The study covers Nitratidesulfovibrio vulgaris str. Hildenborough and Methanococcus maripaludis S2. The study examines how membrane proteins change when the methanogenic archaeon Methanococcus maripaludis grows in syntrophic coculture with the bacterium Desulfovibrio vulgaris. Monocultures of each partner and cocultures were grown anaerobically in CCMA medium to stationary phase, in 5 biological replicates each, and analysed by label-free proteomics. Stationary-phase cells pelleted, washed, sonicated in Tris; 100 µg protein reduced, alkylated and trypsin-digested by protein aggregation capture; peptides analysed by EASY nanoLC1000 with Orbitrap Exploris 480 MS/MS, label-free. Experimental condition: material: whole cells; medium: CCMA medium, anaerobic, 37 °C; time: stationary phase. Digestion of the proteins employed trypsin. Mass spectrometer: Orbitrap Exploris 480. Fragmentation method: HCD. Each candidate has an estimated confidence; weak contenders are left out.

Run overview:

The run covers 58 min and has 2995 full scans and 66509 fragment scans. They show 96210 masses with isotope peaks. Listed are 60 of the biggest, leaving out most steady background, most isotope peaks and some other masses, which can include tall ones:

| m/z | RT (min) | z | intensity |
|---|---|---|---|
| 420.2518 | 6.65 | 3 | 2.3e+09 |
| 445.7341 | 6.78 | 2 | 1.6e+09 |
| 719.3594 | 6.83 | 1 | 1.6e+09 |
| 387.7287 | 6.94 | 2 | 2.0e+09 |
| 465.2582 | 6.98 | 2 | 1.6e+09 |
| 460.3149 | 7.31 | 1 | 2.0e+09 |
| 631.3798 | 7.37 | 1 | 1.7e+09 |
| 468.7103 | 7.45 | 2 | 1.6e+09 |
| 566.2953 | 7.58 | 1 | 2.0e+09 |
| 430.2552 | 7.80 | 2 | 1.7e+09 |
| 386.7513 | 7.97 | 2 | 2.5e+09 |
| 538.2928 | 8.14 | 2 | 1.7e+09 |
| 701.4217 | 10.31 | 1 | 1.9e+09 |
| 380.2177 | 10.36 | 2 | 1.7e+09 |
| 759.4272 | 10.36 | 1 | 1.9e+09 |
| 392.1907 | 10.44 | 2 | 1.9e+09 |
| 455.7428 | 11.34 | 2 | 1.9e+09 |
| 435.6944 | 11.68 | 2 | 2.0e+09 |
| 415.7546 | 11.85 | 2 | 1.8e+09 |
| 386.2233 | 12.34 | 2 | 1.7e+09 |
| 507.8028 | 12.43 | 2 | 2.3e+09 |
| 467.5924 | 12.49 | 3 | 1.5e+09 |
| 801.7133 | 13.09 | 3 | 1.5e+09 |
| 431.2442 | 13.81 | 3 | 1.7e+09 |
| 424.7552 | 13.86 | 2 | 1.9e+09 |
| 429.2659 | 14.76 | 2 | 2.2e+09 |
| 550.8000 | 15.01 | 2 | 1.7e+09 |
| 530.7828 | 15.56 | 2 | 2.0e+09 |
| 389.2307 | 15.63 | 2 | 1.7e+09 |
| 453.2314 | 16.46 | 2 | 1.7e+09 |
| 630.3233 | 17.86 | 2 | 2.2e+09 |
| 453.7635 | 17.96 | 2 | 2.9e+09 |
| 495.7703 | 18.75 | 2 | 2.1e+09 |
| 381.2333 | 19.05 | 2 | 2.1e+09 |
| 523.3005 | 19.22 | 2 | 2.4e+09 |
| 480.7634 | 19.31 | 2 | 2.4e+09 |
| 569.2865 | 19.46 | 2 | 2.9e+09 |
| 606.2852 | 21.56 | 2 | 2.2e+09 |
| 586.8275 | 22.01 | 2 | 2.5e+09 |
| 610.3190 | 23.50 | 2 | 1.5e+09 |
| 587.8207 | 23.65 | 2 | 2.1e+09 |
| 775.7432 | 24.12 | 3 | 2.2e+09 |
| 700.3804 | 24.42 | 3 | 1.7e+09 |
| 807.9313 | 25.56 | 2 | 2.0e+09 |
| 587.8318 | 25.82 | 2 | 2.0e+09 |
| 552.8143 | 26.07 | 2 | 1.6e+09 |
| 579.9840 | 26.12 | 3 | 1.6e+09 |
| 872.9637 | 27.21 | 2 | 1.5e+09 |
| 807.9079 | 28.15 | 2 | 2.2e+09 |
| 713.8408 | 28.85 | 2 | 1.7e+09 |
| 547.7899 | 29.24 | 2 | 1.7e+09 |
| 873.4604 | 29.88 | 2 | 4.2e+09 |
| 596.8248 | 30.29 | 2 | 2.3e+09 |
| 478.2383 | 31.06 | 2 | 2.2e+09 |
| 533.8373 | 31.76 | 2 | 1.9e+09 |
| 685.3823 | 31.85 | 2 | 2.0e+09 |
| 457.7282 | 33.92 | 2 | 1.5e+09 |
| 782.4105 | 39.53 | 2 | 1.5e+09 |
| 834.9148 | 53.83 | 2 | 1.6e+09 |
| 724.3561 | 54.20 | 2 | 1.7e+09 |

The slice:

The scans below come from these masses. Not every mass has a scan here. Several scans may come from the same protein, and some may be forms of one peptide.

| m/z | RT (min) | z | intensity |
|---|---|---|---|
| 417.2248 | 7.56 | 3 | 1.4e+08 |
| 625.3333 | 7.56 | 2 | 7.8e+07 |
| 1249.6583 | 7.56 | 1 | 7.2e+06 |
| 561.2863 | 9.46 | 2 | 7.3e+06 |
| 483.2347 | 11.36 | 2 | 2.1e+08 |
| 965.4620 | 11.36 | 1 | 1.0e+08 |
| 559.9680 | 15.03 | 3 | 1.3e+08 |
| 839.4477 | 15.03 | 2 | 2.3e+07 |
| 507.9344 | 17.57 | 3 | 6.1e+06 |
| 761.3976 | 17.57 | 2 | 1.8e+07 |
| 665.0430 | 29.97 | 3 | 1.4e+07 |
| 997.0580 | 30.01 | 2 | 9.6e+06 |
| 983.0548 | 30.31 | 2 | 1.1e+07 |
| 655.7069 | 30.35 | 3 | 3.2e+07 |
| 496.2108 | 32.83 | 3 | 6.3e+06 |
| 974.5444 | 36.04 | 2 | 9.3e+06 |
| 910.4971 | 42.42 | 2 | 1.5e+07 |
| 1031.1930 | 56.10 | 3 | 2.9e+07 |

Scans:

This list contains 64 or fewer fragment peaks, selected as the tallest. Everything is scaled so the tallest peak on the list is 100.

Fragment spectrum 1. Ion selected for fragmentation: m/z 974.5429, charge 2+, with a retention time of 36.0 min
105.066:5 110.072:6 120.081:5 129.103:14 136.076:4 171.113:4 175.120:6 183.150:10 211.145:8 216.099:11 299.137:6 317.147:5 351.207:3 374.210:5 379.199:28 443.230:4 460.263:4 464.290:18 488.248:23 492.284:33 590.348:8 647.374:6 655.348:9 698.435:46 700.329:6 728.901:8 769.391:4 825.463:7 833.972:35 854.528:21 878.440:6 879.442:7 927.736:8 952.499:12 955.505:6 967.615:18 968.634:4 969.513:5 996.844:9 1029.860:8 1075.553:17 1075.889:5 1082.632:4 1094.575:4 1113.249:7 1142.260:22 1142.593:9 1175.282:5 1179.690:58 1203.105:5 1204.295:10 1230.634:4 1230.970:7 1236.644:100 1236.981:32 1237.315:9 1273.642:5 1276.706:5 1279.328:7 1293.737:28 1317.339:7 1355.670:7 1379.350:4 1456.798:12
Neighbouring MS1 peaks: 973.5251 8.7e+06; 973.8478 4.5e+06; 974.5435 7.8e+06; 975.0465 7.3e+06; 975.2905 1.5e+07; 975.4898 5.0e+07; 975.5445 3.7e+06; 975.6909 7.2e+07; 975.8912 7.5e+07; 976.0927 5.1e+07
Sequence: (pyro)-QGIPLYNPDIGVPLGQRK
Confidence: 99%
Alternative assignments: n/a
Protein: Methyl-coenzyme M reductase subunit alpha (mcrA, Q6LWZ5, Methanococcus maripaludis)
Labelled peaks:
1179.69,y_11
698.44,y_6
833.97,y_15++
492.28,b_5
1293.74,y_12
379.20,b_4
854.53,y_8
967.62,y_9
464.29,a_5
129.10,y_1-H2O
1456.80,y_13
183.15,internal IP-CO
655.35,b_6
728.90,y_13++
211.15,internal IP
590.35,y_11++
825.46,y_15-NH3++
647.37,y_12++
700.33,internal PLYNPD
1276.71,y_12-NH3
374.21,internal PLY
171.11,internal GI
769.39,b_7
1082.63,y_10
136.08,imm Y
351.21,a_4

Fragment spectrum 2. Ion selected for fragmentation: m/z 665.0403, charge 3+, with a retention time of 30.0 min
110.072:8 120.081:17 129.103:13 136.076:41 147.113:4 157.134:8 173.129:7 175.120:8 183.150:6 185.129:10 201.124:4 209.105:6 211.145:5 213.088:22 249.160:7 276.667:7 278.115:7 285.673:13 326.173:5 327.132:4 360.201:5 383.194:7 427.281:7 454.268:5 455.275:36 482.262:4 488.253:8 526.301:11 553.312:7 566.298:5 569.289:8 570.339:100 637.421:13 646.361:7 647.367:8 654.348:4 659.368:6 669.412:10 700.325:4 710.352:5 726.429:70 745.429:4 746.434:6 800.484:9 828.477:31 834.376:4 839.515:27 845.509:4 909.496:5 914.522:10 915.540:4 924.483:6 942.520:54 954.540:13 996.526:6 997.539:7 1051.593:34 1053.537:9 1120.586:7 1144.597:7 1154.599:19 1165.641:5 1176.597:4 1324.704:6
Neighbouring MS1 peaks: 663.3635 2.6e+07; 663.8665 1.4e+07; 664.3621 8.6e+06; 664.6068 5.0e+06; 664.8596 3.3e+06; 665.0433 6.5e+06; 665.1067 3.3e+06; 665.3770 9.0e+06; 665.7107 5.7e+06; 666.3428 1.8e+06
Sequence: RQGIPLYNPDIGVPLGQR
Confidence: 99%
Alternative assignments: n/a
Protein: Methyl-coenzyme M reductase subunit alpha (mcrA, Q6LWZ5, Methanococcus maripaludis)
Labelled peaks:
570.34,y_5
726.43,y_7
942.52,b_8
136.08,imm Y
455.28,b_4
1051.59,y_10
828.48,b_7
839.52,y_8
213.09,internal PD
1154.60,b_10
954.54,y_9
285.67,y_5++
526.30,y_10++
669.41,y_6
914.52,a_8
800.48,a_7
569.29,b_10-NH3++
488.25,internal PLYN
175.12,y_1
383.19,internal PDIG
553.31,y_5-NH3
278.12,internal YN
276.67,b_5++
427.28,a_4
183.15,internal IP-CO
659.37,precursor-NH3+++
1324.70,b_12
211.15,internal IP
360.20,y_3
1165.64,y_11
326.17,internal PDI
482.26,internal PDIGV
654.35,b_12-NH3++
327.13,internal NPD

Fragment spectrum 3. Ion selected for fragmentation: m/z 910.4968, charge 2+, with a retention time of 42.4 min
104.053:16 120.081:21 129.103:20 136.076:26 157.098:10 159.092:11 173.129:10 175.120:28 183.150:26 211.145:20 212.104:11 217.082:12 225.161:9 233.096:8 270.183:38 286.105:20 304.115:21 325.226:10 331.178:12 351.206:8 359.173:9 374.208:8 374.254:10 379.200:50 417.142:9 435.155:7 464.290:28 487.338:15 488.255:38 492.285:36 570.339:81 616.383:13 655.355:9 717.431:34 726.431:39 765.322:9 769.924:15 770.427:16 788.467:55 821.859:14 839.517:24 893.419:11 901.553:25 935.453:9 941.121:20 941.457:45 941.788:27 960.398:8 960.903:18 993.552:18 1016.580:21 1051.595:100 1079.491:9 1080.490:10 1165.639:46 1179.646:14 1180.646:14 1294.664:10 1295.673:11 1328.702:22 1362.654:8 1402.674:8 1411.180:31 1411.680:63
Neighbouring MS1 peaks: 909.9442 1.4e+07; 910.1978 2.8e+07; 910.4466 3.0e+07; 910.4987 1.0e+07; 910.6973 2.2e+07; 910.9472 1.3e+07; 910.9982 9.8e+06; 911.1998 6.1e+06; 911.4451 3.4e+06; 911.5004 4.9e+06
Relative to scan 1, this peptide measures about 128.09 Da lighter. Recurring here: that scan's b_4, b_5 and b_6. Moved by the same mass: that scan's y_6 to 570.34 (y_5 here), y_8 to 726.43 (y_7 here), y_9 to 839.52 (y_8 here), y_11 to 1051.60 (y_10 here), y_12 to 1165.64 (y_11 here).
Sequence: (pyro)-QGIPLYNPDIGVPLGQR
Confidence: 99%
Alternative assignments: n/a
Protein: Methyl-coenzyme M reductase subunit alpha (mcrA, Q6LWZ5, Methanococcus maripaludis)
Labelled peaks:
1051.60,y_10
570.34,y_5
379.20,b_4
1165.64,y_11
726.43,y_7
488.26,internal PLYN
492.29,b_5
464.29,a_5
175.12,y_1
136.08,imm Y
839.52,y_8
1328.70,y_12
770.43,y_14++ iso1
769.92,y_14++
655.36,b_6
351.21,a_4
374.21,internal PLY
Likely also present: VGLMTDSIPGGFYNEKGEWGGFDYDIATEIAKR (4+, m/z 909.94): b_2 157.10, b_3 270.18, y_3 374.25, y_4 487.34, y_5 616.38, y_6 717.43, y_7 788.47, y_8 901.55, y_9 1016.58, y_10 1179.65, y_11 1294.66

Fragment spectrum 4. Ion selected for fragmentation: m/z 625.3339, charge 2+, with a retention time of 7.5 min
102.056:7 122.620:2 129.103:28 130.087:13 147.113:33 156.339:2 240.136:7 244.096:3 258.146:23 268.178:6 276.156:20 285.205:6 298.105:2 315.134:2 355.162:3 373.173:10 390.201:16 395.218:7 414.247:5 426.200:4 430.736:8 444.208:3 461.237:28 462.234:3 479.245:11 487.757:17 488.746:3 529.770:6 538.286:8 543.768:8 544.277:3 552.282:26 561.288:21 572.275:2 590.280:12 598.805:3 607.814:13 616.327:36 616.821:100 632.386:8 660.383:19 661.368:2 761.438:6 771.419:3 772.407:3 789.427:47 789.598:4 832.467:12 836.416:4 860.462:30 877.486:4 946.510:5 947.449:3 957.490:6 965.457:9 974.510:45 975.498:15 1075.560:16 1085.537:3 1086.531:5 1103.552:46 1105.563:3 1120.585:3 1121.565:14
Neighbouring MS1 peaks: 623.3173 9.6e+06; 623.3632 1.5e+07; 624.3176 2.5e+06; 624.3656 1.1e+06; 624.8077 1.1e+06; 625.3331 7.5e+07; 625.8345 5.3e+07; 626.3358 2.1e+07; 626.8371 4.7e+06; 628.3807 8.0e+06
Sequence: KREFVEANEK
Confidence: 99%
Alternative assignments: n/a
Protein: Methyl-coenzyme M reductase subunit alpha (mcrA, Q6LWZ5, Methanococcus maripaludis)
Labelled peaks:
616.82,precursor-NH3++
789.43,b_6
1103.55,b_9
974.51,b_8
616.33,precursor-H2O++
147.11,y_1
860.46,b_7
461.24,y_4
129.10,y_1-H2O
552.28,b_9++
258.15,y_2-H2O
561.29,y_9++
276.16,y_2
660.38,b_5
487.76,b_8++
1075.56,a_9
390.20,y_3
1121.57,y_9
130.09,y_1-NH3
590.28,y_5
832.47,a_7
479.25,b_8-NH3++
373.17,y_3-NH3
965.46,y_8
543.77,b_9-NH3++
430.74,b_7++
632.39,a_5
395.22,b_6++
102.06,imm E
268.18,b_2-NH3
761.44,a_6
957.49,b_8-NH3
285.21,b_2
1086.53,b_9-NH3
414.25,b_3
946.51,a_8
836.42,y_7
444.21,y_4-NH3
772.41,b_6-NH3
244.10,internal NE
947.45,y_8-H2O
1085.54,b_9-H2O
771.42,b_6-H2O
572.28,y_5-H2O

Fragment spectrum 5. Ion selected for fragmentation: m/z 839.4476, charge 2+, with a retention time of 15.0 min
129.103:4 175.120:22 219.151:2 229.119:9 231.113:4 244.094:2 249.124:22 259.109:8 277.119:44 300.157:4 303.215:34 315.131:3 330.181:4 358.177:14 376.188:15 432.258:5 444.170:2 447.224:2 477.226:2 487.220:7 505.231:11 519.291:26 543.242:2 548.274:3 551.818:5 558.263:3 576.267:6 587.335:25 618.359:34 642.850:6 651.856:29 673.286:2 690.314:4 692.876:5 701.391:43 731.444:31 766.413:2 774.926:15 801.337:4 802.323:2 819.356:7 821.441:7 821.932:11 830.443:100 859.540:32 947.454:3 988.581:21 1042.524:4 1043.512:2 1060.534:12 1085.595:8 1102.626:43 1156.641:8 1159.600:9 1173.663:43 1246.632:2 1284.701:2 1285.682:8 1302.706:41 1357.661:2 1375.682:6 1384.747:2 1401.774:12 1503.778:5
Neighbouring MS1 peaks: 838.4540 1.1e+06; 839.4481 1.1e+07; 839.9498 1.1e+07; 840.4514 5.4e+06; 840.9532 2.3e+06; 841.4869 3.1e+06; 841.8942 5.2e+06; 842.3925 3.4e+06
Sequence: EFVEANEKIVSEKR
Confidence: 99%
Alternative assignments: n/a
Protein: Methyl-coenzyme M reductase subunit alpha (mcrA, Q6LWZ5, Methanococcus maripaludis)
Labelled peaks:
830.44,precursor-H2O++
277.12,b_2
701.39,y_12++
1173.66,y_10
1102.63,y_9
1302.71,y_11
618.36,y_5
303.22,y_2
859.54,y_7
731.44,y_6
651.86,y_11++
519.29,y_4
587.34,y_10++
249.12,a_2
175.12,y_1
988.58,y_8
376.19,b_3
774.93,y_13++
358.18,b_3-H2O
1060.53,b_9
1401.77,y_12
505.23,b_4
229.12,internal VE
1159.60,b_10
1085.60,y_9-NH3
1156.64,y_10-NH3
259.11,b_2-H2O
1285.68,y_11-NH3
819.36,b_7
487.22,b_4-H2O
1375.68,b_12
576.27,b_5
642.85,y_11-H2O++
1503.78,b_13
551.82,y_9++
692.88,y_12-NH3++
432.26,y_3
1042.52,b_9-H2O
801.34,b_7-H2O
690.31,b_6
300.16,internal VEA
315.13,internal EAN
558.26,b_5-H2O
548.27,a_5
947.45,b_8
802.32,b_7-NH3
1284.70,y_11-H2O
673.29,b_6-NH3
1357.66,b_12-H2O
766.41,y_13-NH3++
1384.75,y_12-NH3
1043.51,b_9-NH3
447.22,internal FVEA
244.09,internal NE
1246.63,b_11

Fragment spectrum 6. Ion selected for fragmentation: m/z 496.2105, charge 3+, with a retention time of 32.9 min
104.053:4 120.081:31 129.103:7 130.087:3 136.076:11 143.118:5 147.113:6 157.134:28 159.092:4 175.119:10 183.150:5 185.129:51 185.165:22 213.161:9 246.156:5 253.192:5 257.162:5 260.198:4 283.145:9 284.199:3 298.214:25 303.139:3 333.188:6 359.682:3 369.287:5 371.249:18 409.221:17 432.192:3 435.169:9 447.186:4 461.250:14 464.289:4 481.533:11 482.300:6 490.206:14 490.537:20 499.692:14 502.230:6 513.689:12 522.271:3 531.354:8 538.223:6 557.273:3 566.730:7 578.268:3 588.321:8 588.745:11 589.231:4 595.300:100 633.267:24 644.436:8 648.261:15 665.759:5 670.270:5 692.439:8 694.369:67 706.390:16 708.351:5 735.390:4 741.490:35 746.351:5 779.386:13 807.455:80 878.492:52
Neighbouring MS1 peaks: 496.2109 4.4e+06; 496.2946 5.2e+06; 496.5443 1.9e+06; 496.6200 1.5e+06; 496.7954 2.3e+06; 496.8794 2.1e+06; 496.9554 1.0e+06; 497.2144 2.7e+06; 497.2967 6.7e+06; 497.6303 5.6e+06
Sequence: FYTFGGWEQSAR with a calcium ion in place of two protons (+37.947 Da); the site is not settled
Confidence: 75%
Alternative assignments: anything else (prob. 25%)
Protein: Methyl-coenzyme M reductase subunit alpha (mcrA, Q6LWZ5, Methanococcus maripaludis), if the peptide is right
Labelled peaks:
120.08,imm F
490.54,precursor-NH3+++
461.25,y_4
490.21,precursor-H2O+++
136.08,imm Y
588.75,y_10++
175.12,y_1
283.15,a_2
333.19,y_3
538.22,y_9++
246.16,y_2
670.27,y_11++
447.19,y_11+++
159.09,imm W

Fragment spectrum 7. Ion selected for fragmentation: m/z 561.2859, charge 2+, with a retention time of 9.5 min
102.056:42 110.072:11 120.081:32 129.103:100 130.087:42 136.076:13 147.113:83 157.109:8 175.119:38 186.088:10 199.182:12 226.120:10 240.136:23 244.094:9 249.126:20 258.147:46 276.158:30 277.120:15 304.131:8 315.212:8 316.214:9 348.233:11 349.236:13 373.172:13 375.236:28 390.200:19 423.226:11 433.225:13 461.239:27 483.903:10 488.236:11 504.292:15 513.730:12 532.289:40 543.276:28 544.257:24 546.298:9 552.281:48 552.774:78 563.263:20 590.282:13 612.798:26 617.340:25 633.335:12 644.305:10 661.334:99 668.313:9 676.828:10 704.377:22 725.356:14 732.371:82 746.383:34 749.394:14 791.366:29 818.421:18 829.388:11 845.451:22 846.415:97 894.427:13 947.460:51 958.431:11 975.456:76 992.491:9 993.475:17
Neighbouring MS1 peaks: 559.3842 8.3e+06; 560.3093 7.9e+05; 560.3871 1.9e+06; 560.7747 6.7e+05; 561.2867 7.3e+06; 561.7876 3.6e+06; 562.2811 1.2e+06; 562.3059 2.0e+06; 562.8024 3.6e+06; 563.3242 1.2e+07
Compared with scan 4, this peptide measures about 128.10 Da lighter. Recurring here: that scan's y_1, y_2, y_3, y_4 and y_5. Moved by the same mass: scan 4's b_5 to 532.29 (b_4 here), b_6 to 661.33 (b_5 here), b_7 to 732.37 (b_6 here), b_8 to 846.42 (b_7 here), b_9 to 975.46 (b_8 here).
Sequence: REFVEANEK
Confidence: 99%
Alternative assignments: n/a
Protein: Methyl-coenzyme M reductase subunit alpha (mcrA, Q6LWZ5, Methanococcus maripaludis)
Labelled peaks:
129.10,y_1-H2O
661.33,b_5
846.42,b_7
147.11,y_1
732.37,b_6
552.77,precursor-NH3++
975.46,b_8
947.46,y_8-H2O
552.28,precursor-H2O++
258.15,y_2-H2O
130.09,y_1-NH3
102.06,imm E
532.29,b_4
120.08,imm F
276.16,y_2
461.24,y_4
704.38,a_6
249.13,internal EF-CO
390.20,y_3
818.42,a_7
277.12,internal EF
504.29,a_4
373.17,y_3-NH3
433.23,b_3
590.28,y_5
633.34,a_5
488.24,b_8++
829.39,b_7-NH3
958.43,b_8-NH3
644.31,b_5-NH3
186.09,internal AN
244.09,internal NE

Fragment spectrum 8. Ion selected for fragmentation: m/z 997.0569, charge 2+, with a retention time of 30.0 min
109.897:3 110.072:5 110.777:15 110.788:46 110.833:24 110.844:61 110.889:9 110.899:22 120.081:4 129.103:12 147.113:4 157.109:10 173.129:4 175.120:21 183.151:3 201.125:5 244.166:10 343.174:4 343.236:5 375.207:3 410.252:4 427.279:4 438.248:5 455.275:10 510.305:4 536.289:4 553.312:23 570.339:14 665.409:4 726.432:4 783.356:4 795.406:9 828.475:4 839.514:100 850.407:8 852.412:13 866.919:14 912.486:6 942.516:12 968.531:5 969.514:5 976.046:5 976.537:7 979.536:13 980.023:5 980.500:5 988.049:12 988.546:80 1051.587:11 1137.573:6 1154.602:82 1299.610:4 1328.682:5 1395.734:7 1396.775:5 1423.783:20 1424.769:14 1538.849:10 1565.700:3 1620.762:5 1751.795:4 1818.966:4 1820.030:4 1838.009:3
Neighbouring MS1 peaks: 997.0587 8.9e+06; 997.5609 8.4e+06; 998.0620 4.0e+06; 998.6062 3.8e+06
The same neutral mass as scan 2, at another charge and at about the same time. The peaks in common include scan 2's b_7, b_8, b_10, y_1, y_5, y_7, y_8 and y_10.
Sequence: RQGIPLYNPDIGVPLGQR
Confidence: 90%
Alternative assignments: n/a
Protein: Methyl-coenzyme M reductase subunit alpha (mcrA, Q6LWZ5, Methanococcus maripaludis)
Labelled peaks:
839.51,y_8
1154.60,b_10
988.55,precursor-NH3++
553.31,y_5-NH3
175.12,y_1
1423.78,b_13
1424.77,y_13-NH3
570.34,y_5
988.05,precursor-H2O++
942.52,b_8
1051.59,y_10
455.28,b_4
157.11,y_1-H2O
1538.85,y_14
1137.57,b_10-NH3
1328.68,y_12
438.25,b_4-NH3
427.28,a_4
665.41,b_6
726.43,y_7
828.48,b_7
343.17,y_3-NH3
1818.97,b_17

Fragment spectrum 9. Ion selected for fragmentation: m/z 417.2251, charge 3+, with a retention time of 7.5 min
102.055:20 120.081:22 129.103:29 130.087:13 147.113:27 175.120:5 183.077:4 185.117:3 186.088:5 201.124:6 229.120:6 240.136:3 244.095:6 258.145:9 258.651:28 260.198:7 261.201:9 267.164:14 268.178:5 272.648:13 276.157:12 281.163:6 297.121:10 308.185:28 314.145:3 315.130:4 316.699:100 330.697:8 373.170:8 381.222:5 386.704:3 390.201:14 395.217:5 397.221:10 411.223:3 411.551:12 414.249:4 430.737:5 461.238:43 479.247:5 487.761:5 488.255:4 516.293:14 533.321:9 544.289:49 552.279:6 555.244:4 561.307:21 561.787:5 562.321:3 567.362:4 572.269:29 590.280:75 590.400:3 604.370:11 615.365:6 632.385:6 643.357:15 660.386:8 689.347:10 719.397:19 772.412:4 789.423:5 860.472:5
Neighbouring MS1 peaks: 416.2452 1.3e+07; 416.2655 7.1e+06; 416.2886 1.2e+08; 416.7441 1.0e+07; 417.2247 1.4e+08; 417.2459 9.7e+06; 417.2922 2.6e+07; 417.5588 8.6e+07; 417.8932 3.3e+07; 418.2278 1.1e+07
Same neutral mass as scan 4, in a different charge state and at about the same time. Recurring here: that scan's b_7++, b_8++, b_9++, y_1, y_2, y_3, y_4 and y_5.
Sequence: KREFVEANEK
Confidence: 99%
Alternative assignments: n/a
Protein: Methyl-coenzyme M reductase subunit alpha (mcrA, Q6LWZ5, Methanococcus maripaludis)
Labelled peaks:
590.28,y_5
544.29,b_4-NH3
461.24,y_4
572.27,y_5-H2O
129.10,y_1-H2O
147.11,y_1
120.08,imm F
102.06,imm E
643.36,b_5-NH3
390.20,y_3
130.09,y_1-NH3
272.65,b_4-NH3++
411.55,precursor-NH3+++
276.16,y_2
297.12,internal EAN-H2O
397.22,b_3-NH3
689.35,y_6
258.15,y_2-H2O
373.17,y_3-NH3
330.70,b_5++
660.39,b_5
244.10,internal NE
552.28,b_9++
229.12,internal VE
281.16,b_4++
201.12,internal VE-CO
789.42,b_6
479.25,b_8-NH3++
268.18,b_2-NH3
395.22,b_6++
186.09,internal AN
430.74,b_7++
487.76,b_8++
860.47,b_7
772.41,b_6-NH3
315.13,internal EAN
414.25,b_3
411.22,precursor-H2O+++
386.70,b_6-NH3++

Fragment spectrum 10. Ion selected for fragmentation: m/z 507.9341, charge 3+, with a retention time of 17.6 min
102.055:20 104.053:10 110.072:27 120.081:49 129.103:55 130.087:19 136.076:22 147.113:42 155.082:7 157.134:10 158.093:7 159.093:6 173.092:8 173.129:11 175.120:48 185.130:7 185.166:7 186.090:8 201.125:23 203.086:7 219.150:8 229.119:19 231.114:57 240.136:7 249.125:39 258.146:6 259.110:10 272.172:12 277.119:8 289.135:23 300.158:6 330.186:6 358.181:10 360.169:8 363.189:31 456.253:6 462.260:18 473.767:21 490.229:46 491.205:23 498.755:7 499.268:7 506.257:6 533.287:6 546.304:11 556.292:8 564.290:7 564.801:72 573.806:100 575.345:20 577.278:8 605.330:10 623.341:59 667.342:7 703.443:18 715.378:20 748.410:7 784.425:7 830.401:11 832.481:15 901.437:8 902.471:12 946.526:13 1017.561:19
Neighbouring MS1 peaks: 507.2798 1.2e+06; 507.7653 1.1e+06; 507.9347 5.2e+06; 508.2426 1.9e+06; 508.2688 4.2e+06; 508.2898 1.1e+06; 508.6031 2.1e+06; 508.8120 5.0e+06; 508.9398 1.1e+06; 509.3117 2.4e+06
Compared with scan 5, this peptide measures about 156.10 Da lighter. The peaks in common include scan 5's b_2. Moved by the same mass: scan 5's y_2 to 147.11 (y_1 here), y_4 to 363.19 (y_3 here), y_5 to 462.26 (y_4 here), y_6 to 575.35 (y_5 here), y_7 to 703.44 (y_6 here).
Sequence: EFVEANEKIVSEK
Confidence: 99%
Alternative assignments: n/a
Protein: Methyl-coenzyme M reductase subunit alpha (mcrA, Q6LWZ5, Methanococcus maripaludis)
Labelled peaks:
573.81,y_10++
564.80,y_10-H2O++
623.34,y_11++
129.10,y_1-H2O
120.08,imm F
147.11,y_1
249.13,a_2
363.19,y_3
201.13,internal VE-CO
473.77,y_8++
102.06,a_1
575.35,y_5
130.09,y_1-NH3
229.12,internal VE
1017.56,y_9
462.26,y_4
703.44,y_6
832.48,y_7
946.53,y_8
259.11,b_2-H2O
358.18,b_3-H2O
277.12,b_2
173.09,y_3-H2O++
186.09,internal AN
158.09,internal AN-CO
258.15,y_2-H2O
Likely also present: IADPSDALGR (2+, m/z 507.77): y_1 175.12, b_2 185.13, b_3 300.16, y_7 715.38, y_8 830.40, y_9 901.44

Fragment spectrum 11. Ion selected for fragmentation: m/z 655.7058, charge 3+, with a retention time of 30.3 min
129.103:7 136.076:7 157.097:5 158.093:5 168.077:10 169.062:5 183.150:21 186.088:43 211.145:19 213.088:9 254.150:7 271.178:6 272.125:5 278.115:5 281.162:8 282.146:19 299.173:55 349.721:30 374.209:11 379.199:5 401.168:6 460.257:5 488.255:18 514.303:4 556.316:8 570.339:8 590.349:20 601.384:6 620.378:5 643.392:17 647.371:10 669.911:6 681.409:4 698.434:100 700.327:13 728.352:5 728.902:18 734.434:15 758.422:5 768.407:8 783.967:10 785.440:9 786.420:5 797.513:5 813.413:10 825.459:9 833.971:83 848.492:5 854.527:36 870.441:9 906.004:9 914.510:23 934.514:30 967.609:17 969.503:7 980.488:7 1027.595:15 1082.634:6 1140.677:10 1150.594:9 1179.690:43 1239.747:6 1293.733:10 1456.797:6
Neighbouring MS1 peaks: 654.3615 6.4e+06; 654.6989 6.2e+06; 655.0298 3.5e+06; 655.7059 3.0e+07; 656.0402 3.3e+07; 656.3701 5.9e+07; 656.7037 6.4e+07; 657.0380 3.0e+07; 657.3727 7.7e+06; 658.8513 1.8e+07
Relative to scan 1, this peptide measures about 17.02 Da heavier. The peaks in common include that scan's y_10, y_11, y_11++, y_12, y_12++, y_13, y_13++ and y_15++. Moved by the same mass: that scan's b_7 to 786.42.
Sequence: QGIPLYNPDIGVPLGQRK
Confidence: 99%
Alternative assignments: n/a
Protein: Methyl-coenzyme M reductase subunit alpha (mcrA, Q6LWZ5, Methanococcus maripaludis)
Labelled peaks:
698.43,y_6
833.97,y_15++
299.17,b_3
186.09,b_2
1179.69,y_11
854.53,y_8
349.72,y_6++
183.15,internal IP-CO
590.35,y_11++
211.15,internal IP
282.15,b_3-NH3
488.26,internal PLYN
728.90,y_13++
967.61,y_9
374.21,internal PLY
168.08,b_2-H2O
1293.73,y_12
647.37,y_12++
213.09,internal PD
825.46,y_15-NH3++
1150.59,b_11-H2O
785.44,y_14++
281.16,b_3-H2O
556.32,y_15+++
768.41,b_7-H2O
980.49,b_9-H2O
129.10,y_1-H2O
136.08,imm Y
254.15,internal GVP
601.38,y_5
271.18,a_3
1456.80,y_13
1082.63,y_10
786.42,b_7
169.06,b_2-NH3
278.12,internal YN
158.09,a_2
379.20,b_4-NH3
681.41,y_6-NH3
Likely also present: VGDEVEVVILGVDPDKKR (3+, m/z 656.37): b_2 157.10, b_3 272.13, b_4 401.17, y_5 643.39, b_7 728.35, y_6 758.42, y_8 914.51, y_9 1027.60, y_10 1140.68, y_11 1239.75

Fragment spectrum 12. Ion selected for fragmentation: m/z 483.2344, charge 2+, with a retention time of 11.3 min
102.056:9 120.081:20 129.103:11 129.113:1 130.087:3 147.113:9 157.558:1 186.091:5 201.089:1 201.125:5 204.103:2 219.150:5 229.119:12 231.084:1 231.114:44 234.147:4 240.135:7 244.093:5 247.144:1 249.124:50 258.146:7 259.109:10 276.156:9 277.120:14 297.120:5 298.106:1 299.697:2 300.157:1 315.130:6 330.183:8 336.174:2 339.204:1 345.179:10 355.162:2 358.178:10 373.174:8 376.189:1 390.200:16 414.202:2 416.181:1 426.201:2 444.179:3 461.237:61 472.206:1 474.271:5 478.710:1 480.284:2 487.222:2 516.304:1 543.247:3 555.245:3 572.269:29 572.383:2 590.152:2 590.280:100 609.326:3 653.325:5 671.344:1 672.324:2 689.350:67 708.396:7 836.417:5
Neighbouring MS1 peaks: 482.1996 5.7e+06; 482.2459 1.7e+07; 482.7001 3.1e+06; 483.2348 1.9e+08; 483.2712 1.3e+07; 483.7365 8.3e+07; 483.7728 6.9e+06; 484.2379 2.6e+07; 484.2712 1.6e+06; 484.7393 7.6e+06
Relative to scan 7, the neutral mass is about 156.10 Da lighter. Recurring here: that scan's y_1, y_2, y_3, y_4 and y_5. Moved by the same mass: that scan's b_3 to 277.12 (b_2 here), b_4 to 376.19 (b_3 here).
Sequence: EFVEANEK
Confidence: 99%
Alternative assignments: n/a
Protein: Methyl-coenzyme M reductase subunit alpha (mcrA, Q6LWZ5, Methanococcus maripaludis)
Labelled peaks:
590.28,y_5
689.35,y_6
461.24,y_4
249.12,a_2
572.27,y_5-H2O
120.08,imm F
390.20,y_3
277.12,b_2
229.12,internal VE
129.10,y_1-H2O
345.18,y_6++
259.11,b_2-H2O
358.18,b_3-H2O
276.16,y_2
102.06,a_1
147.11,y_1
373.17,y_3-NH3
258.15,y_2-H2O
315.13,internal EAN
219.15,internal FV-CO
836.42,y_7
201.13,internal VE-CO
297.12,internal EAN-H2O
244.09,internal NE
130.09,y_1-NH3
672.32,y_6-NH3
414.20,internal VEAN
336.17,y_6-H2O++
487.22,b_4-H2O
247.14,internal FV
201.09,internal EA
300.16,internal VEA
376.19,b_3
671.34,y_6-H2O

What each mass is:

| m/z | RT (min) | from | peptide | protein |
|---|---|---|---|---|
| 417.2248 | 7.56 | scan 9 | KREFVEANEK | mcrA |
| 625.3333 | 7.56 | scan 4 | KREFVEANEK | mcrA |
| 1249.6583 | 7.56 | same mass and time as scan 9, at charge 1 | KREFVEANEK | mcrA |
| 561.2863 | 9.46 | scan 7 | REFVEANEK | mcrA |
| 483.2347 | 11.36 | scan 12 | EFVEANEK | mcrA |
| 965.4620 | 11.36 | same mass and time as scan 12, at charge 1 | EFVEANEK | mcrA |
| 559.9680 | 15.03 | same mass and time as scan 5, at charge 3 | EFVEANEKIVSEKR | mcrA |
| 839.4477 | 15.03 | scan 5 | EFVEANEKIVSEKR | mcrA |
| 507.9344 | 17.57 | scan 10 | EFVEANEKIVSEK | mcrA |
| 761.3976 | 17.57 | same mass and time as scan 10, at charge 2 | EFVEANEKIVSEK | mcrA |
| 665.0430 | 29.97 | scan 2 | RQGIPLYNPDIGVPLGQR | mcrA |
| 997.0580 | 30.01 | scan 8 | RQGIPLYNPDIGVPLGQR | mcrA |
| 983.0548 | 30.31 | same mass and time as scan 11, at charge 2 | QGIPLYNPDIGVPLGQRK | mcrA |
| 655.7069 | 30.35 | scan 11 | QGIPLYNPDIGVPLGQRK | mcrA |
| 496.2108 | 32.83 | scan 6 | FYTFGGWEQSAR and a calcium ion in place of two protons (+37.947 Da), position not fixed by the fragments (uncertain) | mcrA, if the peptide is right |
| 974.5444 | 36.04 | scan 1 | (pyro)-QGIPLYNPDIGVPLGQRK | mcrA |
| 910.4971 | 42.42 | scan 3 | (pyro)-QGIPLYNPDIGVPLGQR | mcrA |
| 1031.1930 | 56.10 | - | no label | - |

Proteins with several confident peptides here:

- Scans 1, 2, 3, 4, 5, 7, 8, 9, 10, 11 and 12: 8 peptides of Methyl-coenzyme M reductase subunit alpha (mcrA, Q6LWZ5, Methanococcus maripaludis). These scans cover residues 39-72 of its 553 residues. Scan 6 may belong here too.